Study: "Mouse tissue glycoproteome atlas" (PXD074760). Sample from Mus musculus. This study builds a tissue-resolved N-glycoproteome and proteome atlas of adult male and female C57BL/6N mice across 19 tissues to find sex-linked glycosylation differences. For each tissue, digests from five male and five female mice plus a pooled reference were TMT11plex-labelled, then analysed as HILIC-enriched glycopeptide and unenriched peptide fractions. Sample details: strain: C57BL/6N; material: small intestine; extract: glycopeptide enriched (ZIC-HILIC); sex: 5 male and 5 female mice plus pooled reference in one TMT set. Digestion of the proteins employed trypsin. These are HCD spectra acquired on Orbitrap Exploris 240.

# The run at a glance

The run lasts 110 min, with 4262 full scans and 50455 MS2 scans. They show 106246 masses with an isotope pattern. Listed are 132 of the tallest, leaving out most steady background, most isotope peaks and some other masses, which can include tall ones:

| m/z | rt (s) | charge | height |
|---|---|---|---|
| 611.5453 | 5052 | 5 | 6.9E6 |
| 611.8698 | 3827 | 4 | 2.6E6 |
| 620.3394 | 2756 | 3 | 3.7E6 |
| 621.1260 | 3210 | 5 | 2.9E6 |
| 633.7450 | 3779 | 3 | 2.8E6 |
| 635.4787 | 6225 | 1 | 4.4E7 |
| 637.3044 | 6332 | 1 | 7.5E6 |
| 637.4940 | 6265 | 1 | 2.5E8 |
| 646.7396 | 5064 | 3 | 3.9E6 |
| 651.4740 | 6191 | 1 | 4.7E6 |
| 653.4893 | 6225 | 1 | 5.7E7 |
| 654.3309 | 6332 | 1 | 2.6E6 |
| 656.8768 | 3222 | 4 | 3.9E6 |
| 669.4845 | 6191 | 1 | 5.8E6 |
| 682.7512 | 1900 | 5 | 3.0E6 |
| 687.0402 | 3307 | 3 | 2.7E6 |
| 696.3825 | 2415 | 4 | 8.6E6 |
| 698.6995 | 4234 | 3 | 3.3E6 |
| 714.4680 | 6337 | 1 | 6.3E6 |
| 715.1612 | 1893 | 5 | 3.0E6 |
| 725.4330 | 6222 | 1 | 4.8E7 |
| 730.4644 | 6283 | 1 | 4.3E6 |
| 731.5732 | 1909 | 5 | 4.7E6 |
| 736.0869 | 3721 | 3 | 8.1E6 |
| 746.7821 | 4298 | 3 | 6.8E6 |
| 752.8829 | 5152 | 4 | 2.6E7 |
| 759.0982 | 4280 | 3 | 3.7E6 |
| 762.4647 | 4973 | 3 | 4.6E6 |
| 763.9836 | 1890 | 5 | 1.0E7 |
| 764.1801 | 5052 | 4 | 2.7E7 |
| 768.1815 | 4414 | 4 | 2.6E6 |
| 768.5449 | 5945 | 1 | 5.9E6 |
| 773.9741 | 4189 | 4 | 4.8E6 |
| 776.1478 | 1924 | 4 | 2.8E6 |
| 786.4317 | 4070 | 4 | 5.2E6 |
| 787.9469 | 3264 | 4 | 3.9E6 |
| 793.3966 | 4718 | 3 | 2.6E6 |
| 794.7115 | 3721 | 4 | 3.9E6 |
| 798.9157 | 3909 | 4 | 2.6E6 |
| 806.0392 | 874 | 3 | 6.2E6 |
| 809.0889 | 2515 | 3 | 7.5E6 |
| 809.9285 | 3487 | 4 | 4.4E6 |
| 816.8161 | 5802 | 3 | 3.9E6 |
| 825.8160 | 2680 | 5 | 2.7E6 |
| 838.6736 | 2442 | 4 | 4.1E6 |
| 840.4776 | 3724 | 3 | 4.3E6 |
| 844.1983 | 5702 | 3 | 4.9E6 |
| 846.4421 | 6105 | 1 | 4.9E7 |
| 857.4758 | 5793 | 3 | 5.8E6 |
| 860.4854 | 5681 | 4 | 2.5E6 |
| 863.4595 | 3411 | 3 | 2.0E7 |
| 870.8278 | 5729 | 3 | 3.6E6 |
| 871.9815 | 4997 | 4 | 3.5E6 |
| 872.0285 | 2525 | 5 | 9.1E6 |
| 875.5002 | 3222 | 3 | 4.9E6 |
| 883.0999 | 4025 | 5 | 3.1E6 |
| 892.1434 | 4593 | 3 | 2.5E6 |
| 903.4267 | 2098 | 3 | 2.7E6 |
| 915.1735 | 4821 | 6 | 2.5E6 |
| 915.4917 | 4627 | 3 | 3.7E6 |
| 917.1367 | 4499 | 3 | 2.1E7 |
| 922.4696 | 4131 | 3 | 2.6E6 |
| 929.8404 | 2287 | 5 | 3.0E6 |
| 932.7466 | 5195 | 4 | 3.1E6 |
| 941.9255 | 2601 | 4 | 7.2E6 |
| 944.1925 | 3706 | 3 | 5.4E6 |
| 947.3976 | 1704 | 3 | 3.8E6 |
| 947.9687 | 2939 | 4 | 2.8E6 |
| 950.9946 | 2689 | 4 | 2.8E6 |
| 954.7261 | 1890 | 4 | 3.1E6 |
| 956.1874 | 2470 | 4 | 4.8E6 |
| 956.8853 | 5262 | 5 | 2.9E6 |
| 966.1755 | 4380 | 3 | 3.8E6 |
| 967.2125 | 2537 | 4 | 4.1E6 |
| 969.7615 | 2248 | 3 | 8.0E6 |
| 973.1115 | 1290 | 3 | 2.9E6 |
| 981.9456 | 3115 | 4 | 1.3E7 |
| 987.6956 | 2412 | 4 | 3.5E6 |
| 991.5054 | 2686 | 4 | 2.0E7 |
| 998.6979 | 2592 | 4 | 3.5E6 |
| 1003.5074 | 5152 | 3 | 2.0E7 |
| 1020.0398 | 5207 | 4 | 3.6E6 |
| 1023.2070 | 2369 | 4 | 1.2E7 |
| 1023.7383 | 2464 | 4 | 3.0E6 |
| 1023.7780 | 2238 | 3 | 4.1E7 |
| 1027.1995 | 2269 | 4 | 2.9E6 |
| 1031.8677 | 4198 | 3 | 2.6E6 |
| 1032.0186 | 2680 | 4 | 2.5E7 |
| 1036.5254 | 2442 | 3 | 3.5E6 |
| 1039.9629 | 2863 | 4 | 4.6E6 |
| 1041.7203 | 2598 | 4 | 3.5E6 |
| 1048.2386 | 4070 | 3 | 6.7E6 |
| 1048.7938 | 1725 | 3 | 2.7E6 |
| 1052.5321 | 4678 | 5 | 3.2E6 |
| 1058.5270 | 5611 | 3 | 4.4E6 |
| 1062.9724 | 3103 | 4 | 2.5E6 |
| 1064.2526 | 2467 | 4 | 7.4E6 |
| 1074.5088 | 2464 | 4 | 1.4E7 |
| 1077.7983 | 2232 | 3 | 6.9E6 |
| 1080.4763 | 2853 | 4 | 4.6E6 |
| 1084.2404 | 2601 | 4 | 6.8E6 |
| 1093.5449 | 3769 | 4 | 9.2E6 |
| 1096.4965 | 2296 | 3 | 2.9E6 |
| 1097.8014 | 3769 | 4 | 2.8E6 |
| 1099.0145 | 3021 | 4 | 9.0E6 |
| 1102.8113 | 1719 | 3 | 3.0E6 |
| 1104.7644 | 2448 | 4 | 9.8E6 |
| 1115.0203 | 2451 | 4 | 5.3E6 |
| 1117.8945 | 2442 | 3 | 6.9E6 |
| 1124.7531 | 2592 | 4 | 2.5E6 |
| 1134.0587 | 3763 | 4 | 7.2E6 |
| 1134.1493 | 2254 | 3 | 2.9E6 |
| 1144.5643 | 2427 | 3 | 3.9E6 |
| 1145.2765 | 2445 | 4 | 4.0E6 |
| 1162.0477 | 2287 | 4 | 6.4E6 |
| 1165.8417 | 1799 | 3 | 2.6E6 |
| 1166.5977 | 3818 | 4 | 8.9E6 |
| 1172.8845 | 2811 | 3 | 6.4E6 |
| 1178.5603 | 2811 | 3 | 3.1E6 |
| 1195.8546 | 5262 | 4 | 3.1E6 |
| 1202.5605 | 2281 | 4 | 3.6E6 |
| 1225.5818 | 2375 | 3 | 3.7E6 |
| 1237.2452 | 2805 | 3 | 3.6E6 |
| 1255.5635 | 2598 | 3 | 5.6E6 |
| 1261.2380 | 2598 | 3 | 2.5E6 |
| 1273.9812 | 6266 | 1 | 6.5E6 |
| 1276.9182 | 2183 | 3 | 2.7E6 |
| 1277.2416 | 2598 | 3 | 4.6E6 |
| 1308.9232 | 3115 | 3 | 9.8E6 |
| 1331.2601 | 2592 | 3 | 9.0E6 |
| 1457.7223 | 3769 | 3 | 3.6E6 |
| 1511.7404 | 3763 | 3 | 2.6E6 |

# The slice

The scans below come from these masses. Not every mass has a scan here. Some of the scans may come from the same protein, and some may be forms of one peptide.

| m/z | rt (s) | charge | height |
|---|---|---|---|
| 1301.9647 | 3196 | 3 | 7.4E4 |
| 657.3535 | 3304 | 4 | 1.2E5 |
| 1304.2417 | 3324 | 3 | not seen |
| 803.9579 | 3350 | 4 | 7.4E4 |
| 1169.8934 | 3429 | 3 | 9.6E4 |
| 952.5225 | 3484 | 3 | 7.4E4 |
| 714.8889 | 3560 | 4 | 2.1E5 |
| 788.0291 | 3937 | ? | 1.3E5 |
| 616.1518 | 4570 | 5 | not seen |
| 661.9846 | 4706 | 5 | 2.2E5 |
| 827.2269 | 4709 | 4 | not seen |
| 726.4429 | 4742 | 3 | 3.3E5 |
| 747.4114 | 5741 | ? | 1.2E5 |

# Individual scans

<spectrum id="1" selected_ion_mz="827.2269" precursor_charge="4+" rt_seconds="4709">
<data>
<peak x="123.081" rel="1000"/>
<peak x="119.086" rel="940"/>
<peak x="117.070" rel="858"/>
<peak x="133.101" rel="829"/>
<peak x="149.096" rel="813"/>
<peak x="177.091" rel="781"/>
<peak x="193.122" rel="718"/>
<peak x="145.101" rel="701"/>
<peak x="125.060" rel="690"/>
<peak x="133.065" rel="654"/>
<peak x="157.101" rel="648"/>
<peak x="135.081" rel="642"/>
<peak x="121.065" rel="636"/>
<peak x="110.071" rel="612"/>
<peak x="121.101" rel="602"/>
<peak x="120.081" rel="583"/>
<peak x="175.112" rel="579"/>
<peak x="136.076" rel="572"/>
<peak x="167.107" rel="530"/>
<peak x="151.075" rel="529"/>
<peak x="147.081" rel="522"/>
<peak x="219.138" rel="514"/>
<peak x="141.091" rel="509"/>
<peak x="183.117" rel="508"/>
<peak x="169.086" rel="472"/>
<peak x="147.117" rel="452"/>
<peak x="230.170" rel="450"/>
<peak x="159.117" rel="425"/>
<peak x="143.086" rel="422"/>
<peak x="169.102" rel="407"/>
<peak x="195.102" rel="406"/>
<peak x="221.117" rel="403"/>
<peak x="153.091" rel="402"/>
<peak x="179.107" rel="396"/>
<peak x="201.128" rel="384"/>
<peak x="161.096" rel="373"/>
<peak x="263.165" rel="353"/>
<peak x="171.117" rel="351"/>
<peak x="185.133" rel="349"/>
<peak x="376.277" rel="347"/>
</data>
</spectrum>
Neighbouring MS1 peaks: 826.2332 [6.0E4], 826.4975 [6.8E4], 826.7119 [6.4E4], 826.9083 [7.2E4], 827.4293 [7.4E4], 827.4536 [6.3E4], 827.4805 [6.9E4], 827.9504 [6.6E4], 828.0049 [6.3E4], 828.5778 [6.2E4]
Hits:
* [+229.1629]-TK[+229.1629]VADYMNHLIDIGVAGFRLDAAK[+229.1629] - 60%
Assigned peaks: 110.071: imm H, 120.081: imm F, 136.076: imm Y, 230.170: whole tag, 376.277: y1

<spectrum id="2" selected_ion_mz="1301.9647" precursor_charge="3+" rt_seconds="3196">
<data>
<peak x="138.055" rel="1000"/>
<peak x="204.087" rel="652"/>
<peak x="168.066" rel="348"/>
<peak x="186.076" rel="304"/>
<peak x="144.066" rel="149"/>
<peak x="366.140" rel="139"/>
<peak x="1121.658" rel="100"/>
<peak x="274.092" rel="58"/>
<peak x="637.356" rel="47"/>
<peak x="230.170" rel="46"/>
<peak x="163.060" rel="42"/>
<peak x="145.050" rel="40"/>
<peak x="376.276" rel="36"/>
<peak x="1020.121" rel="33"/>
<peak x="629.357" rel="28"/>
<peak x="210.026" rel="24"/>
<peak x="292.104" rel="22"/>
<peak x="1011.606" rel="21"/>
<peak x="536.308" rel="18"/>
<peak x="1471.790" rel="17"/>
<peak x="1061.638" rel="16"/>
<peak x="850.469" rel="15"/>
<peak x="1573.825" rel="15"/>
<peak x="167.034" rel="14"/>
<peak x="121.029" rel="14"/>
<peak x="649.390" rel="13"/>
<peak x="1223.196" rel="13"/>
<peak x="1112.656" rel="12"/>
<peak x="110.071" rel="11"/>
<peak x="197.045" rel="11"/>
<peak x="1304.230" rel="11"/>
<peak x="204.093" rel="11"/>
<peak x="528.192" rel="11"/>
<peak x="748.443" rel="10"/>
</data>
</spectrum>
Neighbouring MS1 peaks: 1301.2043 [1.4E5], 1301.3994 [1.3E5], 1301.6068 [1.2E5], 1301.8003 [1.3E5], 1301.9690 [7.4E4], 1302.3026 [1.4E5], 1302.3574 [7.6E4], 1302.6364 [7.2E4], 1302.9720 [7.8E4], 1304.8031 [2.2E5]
Hits:
* [+229.1629]-K[+229.1629]SLQNFTLC[+57.0215]IK[+229.1629] plus an N-glycan near 1865 Da; its composition is open - 90%
Assigned peaks: 138.055: HexNAc fragment, 204.087: HexNAc, 168.066: HexNAc-2H2O, 186.076: HexNAc-H2O, 144.066: HexNAc fragment, 366.140: HexHexNAc, 1121.658: Y1^2+, 230.170: whole tag, 376.276: y1, 1020.121: Y0^2+, 649.390: y3, 1223.196: Y2^2+, 1304.230: Y3^2+, 528.192: Hex2HexNAc

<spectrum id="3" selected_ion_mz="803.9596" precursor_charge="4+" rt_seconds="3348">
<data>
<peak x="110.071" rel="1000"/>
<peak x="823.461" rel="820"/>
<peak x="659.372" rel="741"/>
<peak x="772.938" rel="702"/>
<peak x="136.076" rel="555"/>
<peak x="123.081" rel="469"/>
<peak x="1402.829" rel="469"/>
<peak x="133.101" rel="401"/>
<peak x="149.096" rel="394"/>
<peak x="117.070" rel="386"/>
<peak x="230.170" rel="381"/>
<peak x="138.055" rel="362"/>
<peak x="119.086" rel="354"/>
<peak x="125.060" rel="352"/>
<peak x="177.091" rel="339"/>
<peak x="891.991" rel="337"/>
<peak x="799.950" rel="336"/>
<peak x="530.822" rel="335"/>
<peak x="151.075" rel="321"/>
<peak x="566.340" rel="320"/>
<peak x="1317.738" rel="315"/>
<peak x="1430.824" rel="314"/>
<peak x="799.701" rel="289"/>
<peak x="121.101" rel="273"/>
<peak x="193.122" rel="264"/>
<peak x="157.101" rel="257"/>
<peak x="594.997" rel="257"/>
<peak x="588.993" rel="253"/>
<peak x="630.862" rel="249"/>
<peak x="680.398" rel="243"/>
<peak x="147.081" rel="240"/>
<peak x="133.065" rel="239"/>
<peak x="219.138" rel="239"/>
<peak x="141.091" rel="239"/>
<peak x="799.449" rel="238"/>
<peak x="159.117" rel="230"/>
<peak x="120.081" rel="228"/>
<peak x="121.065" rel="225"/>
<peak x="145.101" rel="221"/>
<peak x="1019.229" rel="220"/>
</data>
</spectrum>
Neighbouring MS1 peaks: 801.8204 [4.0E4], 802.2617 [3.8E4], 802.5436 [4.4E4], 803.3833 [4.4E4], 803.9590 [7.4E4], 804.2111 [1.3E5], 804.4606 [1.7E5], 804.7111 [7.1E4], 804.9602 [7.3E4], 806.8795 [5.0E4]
Hits:
* [+229.1629]-RTELFIAAEGIHTGQFVYC[+57.0215]GK[+229.1629]K[+229.1629] - 90%
Assigned peaks: 110.071: imm H, 823.461: y10^2+, 659.372: b10^2+, 772.938: y9^2+, 136.076: imm Y, 1402.829: a11, 230.170: whole tag, 891.991: y11^2+, 799.950: prec-NH3^4+ isotope, 530.822: b7^2+, 566.340: b8^2+, 1317.738: b10, 1430.824: b11, 799.701: prec-NH3^4+, 594.997: y11^3+, 630.862: b9^2+, 680.398: y7^2+, 799.449: prec-H2O^4+, 120.081: imm F

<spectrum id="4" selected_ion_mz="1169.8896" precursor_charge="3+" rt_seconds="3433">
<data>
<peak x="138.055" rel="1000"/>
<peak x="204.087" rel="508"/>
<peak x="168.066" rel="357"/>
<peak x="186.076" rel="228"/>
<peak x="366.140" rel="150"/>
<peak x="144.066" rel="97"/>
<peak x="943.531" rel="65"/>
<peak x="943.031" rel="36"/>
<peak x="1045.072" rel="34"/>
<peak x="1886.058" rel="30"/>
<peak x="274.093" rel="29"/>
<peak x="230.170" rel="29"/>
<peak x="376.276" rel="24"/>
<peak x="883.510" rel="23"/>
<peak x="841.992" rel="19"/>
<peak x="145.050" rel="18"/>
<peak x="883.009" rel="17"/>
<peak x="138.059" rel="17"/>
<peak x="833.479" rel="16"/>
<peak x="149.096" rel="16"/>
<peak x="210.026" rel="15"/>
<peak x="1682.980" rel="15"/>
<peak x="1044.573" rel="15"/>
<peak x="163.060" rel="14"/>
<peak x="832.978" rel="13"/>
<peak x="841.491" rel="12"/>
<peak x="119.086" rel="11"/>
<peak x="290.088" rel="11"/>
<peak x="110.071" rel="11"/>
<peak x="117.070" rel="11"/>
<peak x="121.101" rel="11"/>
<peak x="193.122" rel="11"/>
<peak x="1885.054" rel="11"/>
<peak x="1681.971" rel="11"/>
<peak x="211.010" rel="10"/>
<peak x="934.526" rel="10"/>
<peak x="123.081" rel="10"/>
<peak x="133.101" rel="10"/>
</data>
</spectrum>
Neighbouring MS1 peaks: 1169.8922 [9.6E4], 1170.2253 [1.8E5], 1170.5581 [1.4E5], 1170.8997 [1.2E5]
Hits: unidentified

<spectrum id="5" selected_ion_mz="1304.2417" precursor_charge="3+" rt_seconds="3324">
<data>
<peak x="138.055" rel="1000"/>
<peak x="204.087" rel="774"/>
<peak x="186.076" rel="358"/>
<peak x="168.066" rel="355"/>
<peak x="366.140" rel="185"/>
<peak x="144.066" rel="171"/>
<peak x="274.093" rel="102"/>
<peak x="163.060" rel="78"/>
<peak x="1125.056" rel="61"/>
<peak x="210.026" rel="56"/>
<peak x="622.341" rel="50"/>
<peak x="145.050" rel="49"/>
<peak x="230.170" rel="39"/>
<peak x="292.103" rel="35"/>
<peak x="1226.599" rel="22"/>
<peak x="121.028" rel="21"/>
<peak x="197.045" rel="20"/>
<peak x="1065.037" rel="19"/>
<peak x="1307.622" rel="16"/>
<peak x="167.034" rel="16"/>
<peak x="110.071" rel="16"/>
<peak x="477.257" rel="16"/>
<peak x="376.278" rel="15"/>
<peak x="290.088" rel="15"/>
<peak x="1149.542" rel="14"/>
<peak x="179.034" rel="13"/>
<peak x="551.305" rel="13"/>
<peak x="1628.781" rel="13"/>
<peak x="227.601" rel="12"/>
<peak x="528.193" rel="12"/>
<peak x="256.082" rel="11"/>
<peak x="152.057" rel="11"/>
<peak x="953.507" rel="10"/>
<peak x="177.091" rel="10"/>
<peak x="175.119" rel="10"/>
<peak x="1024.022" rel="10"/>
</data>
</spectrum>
Hits:
* [+229.1629]-SSFAPPHFPVC[+57.0215]MLGNR with an N-glycan of about 1865 Da, composition not settled - 90%
Assigned peaks: 138.055: HexNAc fragment, 204.087: HexNAc, 186.076: HexNAc-H2O, 168.066: HexNAc-2H2O, 366.140: HexHexNAc, 144.066: HexNAc fragment, 1125.056: Y1^2+, 622.341: b4, 230.170: whole tag, 1226.599: Y2^2+, 1307.622: Y3^2+, 110.071: imm H, 477.257: b7^2+, 551.305: b3, 528.193: Hex2HexNAc, 953.507: b7, 175.119: y1

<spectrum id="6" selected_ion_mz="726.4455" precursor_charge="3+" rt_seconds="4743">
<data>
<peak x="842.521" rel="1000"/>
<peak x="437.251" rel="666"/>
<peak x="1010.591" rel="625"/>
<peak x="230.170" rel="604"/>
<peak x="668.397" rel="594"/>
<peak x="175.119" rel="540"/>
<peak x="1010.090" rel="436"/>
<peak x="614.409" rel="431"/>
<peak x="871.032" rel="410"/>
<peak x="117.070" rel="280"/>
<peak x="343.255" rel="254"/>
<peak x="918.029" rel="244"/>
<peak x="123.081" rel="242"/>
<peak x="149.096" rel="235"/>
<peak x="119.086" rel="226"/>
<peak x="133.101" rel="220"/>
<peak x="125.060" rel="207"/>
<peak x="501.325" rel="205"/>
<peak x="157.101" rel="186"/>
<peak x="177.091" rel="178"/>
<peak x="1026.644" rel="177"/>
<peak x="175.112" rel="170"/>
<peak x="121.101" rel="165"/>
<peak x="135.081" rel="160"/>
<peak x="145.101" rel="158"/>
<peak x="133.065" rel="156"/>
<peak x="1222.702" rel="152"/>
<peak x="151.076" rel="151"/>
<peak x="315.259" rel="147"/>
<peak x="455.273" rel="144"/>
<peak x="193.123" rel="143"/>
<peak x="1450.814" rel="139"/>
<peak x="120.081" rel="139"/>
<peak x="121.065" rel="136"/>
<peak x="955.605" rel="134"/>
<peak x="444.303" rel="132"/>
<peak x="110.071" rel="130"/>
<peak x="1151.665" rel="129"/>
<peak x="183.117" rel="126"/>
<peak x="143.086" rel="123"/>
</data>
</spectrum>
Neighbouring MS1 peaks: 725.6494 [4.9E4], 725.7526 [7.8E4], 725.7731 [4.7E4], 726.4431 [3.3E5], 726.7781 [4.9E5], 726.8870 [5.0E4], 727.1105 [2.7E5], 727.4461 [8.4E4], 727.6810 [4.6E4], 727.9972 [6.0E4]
Hits:
* [+229.1629]-LTGLLDLALEK[+229.1629]DYVR - 99%
Assigned peaks: 842.521: b6, 437.251: y3, 230.170: whole tag, 668.397: y9^2+, 175.119: y1, 614.409: b4, 871.032: b12^2+, 343.255: b1, 918.029: y14^2+, 501.325: b3, 1026.644: b8, 1222.702: y8, 315.259: a1, 455.273: y5^2+, 1450.814: y10, 955.605: b7, 444.303: b2, 1151.665: y7

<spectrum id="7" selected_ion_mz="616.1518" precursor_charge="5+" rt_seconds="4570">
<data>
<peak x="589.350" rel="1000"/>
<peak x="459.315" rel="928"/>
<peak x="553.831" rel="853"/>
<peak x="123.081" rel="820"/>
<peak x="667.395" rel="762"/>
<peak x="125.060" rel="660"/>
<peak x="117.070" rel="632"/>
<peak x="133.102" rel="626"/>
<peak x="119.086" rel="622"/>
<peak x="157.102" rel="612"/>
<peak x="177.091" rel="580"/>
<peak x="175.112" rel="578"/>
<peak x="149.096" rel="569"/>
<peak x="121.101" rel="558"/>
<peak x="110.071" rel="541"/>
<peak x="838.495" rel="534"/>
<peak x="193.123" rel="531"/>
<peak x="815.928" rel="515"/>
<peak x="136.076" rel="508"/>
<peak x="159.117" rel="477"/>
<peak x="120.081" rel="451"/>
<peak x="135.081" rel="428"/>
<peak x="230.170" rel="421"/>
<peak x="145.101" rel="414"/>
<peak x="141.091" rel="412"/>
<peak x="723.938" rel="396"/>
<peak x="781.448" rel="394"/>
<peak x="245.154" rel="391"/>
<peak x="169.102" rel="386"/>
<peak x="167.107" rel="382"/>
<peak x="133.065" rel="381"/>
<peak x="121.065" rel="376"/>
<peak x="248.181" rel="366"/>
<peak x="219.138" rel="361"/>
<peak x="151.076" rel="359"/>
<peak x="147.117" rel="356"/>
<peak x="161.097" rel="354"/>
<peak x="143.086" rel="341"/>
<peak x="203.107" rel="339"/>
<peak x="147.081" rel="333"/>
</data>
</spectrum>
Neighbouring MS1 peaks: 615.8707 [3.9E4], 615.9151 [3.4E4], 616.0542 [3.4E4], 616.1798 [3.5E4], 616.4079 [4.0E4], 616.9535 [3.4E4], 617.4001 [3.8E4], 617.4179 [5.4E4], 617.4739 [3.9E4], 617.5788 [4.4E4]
Hits:
* TK[+229.1629]VADYMNHLIDIGVAGFRLDAAK[+229.1629] - 90%
Assigned peaks: 589.350: y9^2+, 459.315: b2, 553.831: y8^2+, 667.395: y11^2+, 110.071: imm H, 815.928: b12^2+, 136.076: imm Y, 120.081: imm F, 230.170: whole tag, 723.938: y12^2+, 781.448: y13^2+

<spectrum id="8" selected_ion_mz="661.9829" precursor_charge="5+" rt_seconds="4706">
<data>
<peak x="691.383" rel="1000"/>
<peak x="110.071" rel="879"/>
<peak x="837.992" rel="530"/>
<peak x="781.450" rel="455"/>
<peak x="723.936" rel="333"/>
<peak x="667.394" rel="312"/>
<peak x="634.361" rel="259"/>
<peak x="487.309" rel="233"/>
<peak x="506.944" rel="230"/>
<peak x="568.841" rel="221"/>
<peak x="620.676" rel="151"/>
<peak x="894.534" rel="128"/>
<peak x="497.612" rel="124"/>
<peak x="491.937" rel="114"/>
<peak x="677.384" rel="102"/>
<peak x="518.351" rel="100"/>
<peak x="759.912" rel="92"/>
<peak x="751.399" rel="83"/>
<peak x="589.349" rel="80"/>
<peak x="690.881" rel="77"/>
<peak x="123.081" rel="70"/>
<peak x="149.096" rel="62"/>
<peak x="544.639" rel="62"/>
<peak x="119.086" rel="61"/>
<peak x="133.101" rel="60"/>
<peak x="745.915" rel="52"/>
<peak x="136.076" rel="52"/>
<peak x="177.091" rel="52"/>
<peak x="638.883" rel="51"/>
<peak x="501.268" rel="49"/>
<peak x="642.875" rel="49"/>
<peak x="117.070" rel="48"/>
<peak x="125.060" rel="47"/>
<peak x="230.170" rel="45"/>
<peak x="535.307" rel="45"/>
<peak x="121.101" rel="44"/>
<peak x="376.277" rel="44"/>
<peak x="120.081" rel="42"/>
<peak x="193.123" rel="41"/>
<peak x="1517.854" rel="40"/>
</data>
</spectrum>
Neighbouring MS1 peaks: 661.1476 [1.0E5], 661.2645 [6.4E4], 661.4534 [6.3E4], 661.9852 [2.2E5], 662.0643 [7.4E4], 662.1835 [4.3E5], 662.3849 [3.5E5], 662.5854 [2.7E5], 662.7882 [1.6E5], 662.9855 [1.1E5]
Against scan 7, the neutral mass is about 229.16 Da heavier. Shared peaks include that scan's y9^2+, y11^2+, y12^2+ and y13^2+.
Hits:
* [+229.1629]-TK[+229.1629]VADYMNHLIDIGVAGFRLDAAK[+229.1629] - 99%
Assigned peaks: 691.383: b8^2+, 110.071: imm H, 837.992: y14^2+, 781.450: y13^2+, 723.936: y12^2+, 667.394: y11^2+, 634.361: b7^2+, 487.309: b5^2+, 506.944: b9^3+, 568.841: b6^2+, 620.676: b12^3+, 894.534: y15^2+, 677.384: b14^3+, 518.351: y3, 759.912: b9^2+, 751.399: b9-NH3^2+, 589.349: y9^2+, 544.639: b10^3+, 136.076: imm Y, 638.883: y10^2+, 230.170: whole tag, 376.277: y1, 120.081: imm F

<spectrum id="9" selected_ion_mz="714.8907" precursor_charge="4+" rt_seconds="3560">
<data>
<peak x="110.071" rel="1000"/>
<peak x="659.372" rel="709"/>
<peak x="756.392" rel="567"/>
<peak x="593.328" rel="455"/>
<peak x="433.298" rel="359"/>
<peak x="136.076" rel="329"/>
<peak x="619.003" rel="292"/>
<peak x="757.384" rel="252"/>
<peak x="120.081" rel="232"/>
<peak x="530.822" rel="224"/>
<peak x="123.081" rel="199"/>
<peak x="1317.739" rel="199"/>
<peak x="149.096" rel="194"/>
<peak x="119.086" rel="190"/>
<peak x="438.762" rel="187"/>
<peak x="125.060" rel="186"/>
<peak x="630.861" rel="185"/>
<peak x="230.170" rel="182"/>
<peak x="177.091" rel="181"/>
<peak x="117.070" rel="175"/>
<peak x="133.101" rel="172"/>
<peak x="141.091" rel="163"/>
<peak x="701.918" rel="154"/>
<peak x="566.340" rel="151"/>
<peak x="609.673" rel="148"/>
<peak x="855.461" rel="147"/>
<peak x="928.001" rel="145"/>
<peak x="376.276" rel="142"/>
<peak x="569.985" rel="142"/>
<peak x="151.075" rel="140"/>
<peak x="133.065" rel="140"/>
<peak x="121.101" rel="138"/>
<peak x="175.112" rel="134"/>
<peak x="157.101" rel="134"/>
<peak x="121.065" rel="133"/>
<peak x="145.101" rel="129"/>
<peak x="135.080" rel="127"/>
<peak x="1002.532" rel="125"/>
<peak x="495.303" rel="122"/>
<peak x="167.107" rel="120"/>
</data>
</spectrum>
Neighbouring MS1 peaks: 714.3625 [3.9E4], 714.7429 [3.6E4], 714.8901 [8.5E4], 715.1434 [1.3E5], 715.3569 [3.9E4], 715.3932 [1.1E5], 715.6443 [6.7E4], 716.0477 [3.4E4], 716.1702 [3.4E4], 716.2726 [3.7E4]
Against scan 3, this peptide measures about 356.28 Da lighter. Shared peaks include that scan's b7^2+, b8^2+, b9^2+, b10 and b10^2+.
Hits:
* [+229.1629]-RTELFIAAEGIHTGQ[+0.9840]FVYC[+57.0215]GK[+229.1629] - 60%
* [+229.1629]-RTELFIAAEGIHTGQFVYC[+57.0215]GK[+229.1629] with an M+1 precursor - 30%
The extra dalton could be deamidation or an isotope peak.
Assigned peaks (best match): 110.071: imm H, 659.372: b10^2+, 756.392: y4, 593.328: y3, 433.298: y2, 136.076: imm Y, 619.003: b15^3+, 120.081: imm F, 530.822: b7^2+, 1317.739: b10, 438.762: b5^2+, 630.861: b9^2+, 230.170: whole tag, 566.340: b8^2+, 855.461: y5, 928.001: b15^2+, 376.276: y1, 1002.532: y6, 495.303: b6^2+

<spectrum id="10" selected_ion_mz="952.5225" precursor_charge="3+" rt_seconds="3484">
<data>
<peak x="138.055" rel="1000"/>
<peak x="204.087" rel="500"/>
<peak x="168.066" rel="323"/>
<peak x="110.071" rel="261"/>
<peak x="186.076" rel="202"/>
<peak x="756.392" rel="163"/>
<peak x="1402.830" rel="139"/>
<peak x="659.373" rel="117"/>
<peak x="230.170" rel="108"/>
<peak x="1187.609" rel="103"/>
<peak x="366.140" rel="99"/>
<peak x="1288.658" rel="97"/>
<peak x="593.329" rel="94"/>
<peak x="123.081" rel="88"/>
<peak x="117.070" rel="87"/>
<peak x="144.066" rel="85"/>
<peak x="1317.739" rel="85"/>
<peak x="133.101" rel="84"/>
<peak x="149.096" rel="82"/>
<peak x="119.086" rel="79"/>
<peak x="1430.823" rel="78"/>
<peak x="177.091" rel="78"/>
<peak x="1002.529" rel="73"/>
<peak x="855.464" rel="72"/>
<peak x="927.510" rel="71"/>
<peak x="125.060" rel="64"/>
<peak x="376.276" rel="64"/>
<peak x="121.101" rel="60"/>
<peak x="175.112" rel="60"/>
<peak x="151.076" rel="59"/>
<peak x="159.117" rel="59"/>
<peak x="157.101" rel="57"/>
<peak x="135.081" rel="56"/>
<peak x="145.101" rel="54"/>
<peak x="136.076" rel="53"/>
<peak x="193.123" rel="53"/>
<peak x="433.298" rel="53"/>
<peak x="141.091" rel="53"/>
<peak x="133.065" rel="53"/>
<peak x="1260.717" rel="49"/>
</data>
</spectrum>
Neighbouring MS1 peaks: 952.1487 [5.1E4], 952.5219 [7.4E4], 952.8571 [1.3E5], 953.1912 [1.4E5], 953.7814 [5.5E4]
Compared with scan 3, the neutral mass is about 357.26 Da lighter. The peaks in common include scan 3's b10, b10^2+ and b11.
Hits:
* [+229.1629]-RTELFIAAEGIHTGQFVYC[+57.0215]GK[+229.1629] - 99%
Assigned peaks: 110.071: imm H, 756.392: y4, 1402.830: a11, 659.373: b10^2+, 230.170: whole tag, 1187.609: y8, 1288.658: y9, 593.329: y3, 1317.739: b10, 1430.823: b11, 1002.529: y6, 855.464: y5, 927.510: b15^2+, 376.276: y1, 136.076: imm Y, 433.298: y2, 1260.717: b9

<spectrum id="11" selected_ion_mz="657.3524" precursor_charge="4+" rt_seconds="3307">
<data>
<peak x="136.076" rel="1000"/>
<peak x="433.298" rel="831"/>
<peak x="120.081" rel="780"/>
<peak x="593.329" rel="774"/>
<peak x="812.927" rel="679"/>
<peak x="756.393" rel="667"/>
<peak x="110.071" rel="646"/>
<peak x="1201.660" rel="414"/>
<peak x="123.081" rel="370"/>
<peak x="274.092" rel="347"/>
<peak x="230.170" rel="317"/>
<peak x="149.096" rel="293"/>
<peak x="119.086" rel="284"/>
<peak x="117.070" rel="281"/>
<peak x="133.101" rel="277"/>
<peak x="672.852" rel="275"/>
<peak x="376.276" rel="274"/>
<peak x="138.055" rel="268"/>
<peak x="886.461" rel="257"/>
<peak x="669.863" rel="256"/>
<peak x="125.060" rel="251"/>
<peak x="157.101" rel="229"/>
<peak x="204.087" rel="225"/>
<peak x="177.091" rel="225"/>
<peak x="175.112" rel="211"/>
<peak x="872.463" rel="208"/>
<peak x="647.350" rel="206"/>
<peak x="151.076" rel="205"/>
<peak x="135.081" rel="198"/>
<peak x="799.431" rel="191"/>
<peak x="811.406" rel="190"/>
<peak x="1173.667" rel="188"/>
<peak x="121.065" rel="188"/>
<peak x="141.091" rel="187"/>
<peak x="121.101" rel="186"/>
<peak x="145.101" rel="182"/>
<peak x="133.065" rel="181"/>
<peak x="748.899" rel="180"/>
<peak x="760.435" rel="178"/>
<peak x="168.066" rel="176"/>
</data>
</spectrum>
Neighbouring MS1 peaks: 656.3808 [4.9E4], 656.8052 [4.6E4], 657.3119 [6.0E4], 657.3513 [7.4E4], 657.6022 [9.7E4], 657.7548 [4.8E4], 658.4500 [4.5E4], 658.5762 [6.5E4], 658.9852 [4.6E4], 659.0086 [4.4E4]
Against scan 10, this peptide measures about 229.17 Da lighter. Recurring here: that scan's y1, y2, y3 and y4. Shifted by that mass, divided by the ion's charge: that scan's b11 to 1201.660, b15^2+ to 812.927.
Hits:
* RTELFIAAEGIHTGQFVYC[+57.0215]GK[+229.1629] - 99%
Assigned peaks: 136.076: imm Y, 433.298: y2, 120.081: imm F, 593.329: y3, 812.927: b15^2+, 756.393: y4, 110.071: imm H, 1201.660: b11, 230.170: whole tag, 376.276: y1, 886.461: b16^2+, 669.863: b12^2+, 647.350: b5, 1173.667: a11, 748.899: b14^2+, 760.435: b6

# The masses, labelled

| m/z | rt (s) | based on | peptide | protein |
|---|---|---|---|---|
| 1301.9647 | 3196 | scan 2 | [+229.1629]-K[+229.1629]SLQNFTLC[+57.0215]IK[+229.1629], glycosylated (about 1865 Da of glycan, composition uncertain) | Mptx2 |
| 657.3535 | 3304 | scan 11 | RTELFIAAEGIHTGQFVYC[+57.0215]GK[+229.1629] | Rpl8 |
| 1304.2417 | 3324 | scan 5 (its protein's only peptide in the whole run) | [+229.1629]-SSFAPPHFPVC[+57.0215]MLGNR plus an N-glycan near 1865 Da; its composition is open | Slc12a6 (rests on one peptide) |
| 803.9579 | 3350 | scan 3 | [+229.1629]-RTELFIAAEGIHTGQFVYC[+57.0215]GK[+229.1629]K[+229.1629] | Rpl8 |
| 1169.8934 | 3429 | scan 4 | no label | - |
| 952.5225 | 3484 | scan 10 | [+229.1629]-RTELFIAAEGIHTGQFVYC[+57.0215]GK[+229.1629] | Rpl8 |
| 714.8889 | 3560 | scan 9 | [+229.1629]-RTELFIAAEGIHTGQ[+0.9840]FVYC[+57.0215]GK[+229.1629] (uncertain) | Rpl8 |
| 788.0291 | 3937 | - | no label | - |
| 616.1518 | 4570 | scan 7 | TK[+229.1629]VADYMNHLIDIGVAGFRLDAAK[+229.1629] | Amy2a5 |
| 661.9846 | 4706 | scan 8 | [+229.1629]-TK[+229.1629]VADYMNHLIDIGVAGFRLDAAK[+229.1629] | Amy2a5 |
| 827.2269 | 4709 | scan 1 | [+229.1629]-TK[+229.1629]VADYMNHLIDIGVAGFRLDAAK[+229.1629] (uncertain) | Amy2a5, if the peptide is right |
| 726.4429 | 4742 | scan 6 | [+229.1629]-LTGLLDLALEK[+229.1629]DYVR | Amy2a5 |
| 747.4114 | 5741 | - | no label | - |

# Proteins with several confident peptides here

- Scans 3, 9, 10 and 11: 2 peptides of Large ribosomal subunit protein uL2 (Rpl8, P62918). These scans cover residues 72-93 of its 257 residues.
- Scans 6, 7 and 8: 2 peptides of Pancreatic alpha-amylase 2a5 (Amy2a5, P00688). These scans cover residues 174-212 of its 508 residues. Scan 1 may belong here too.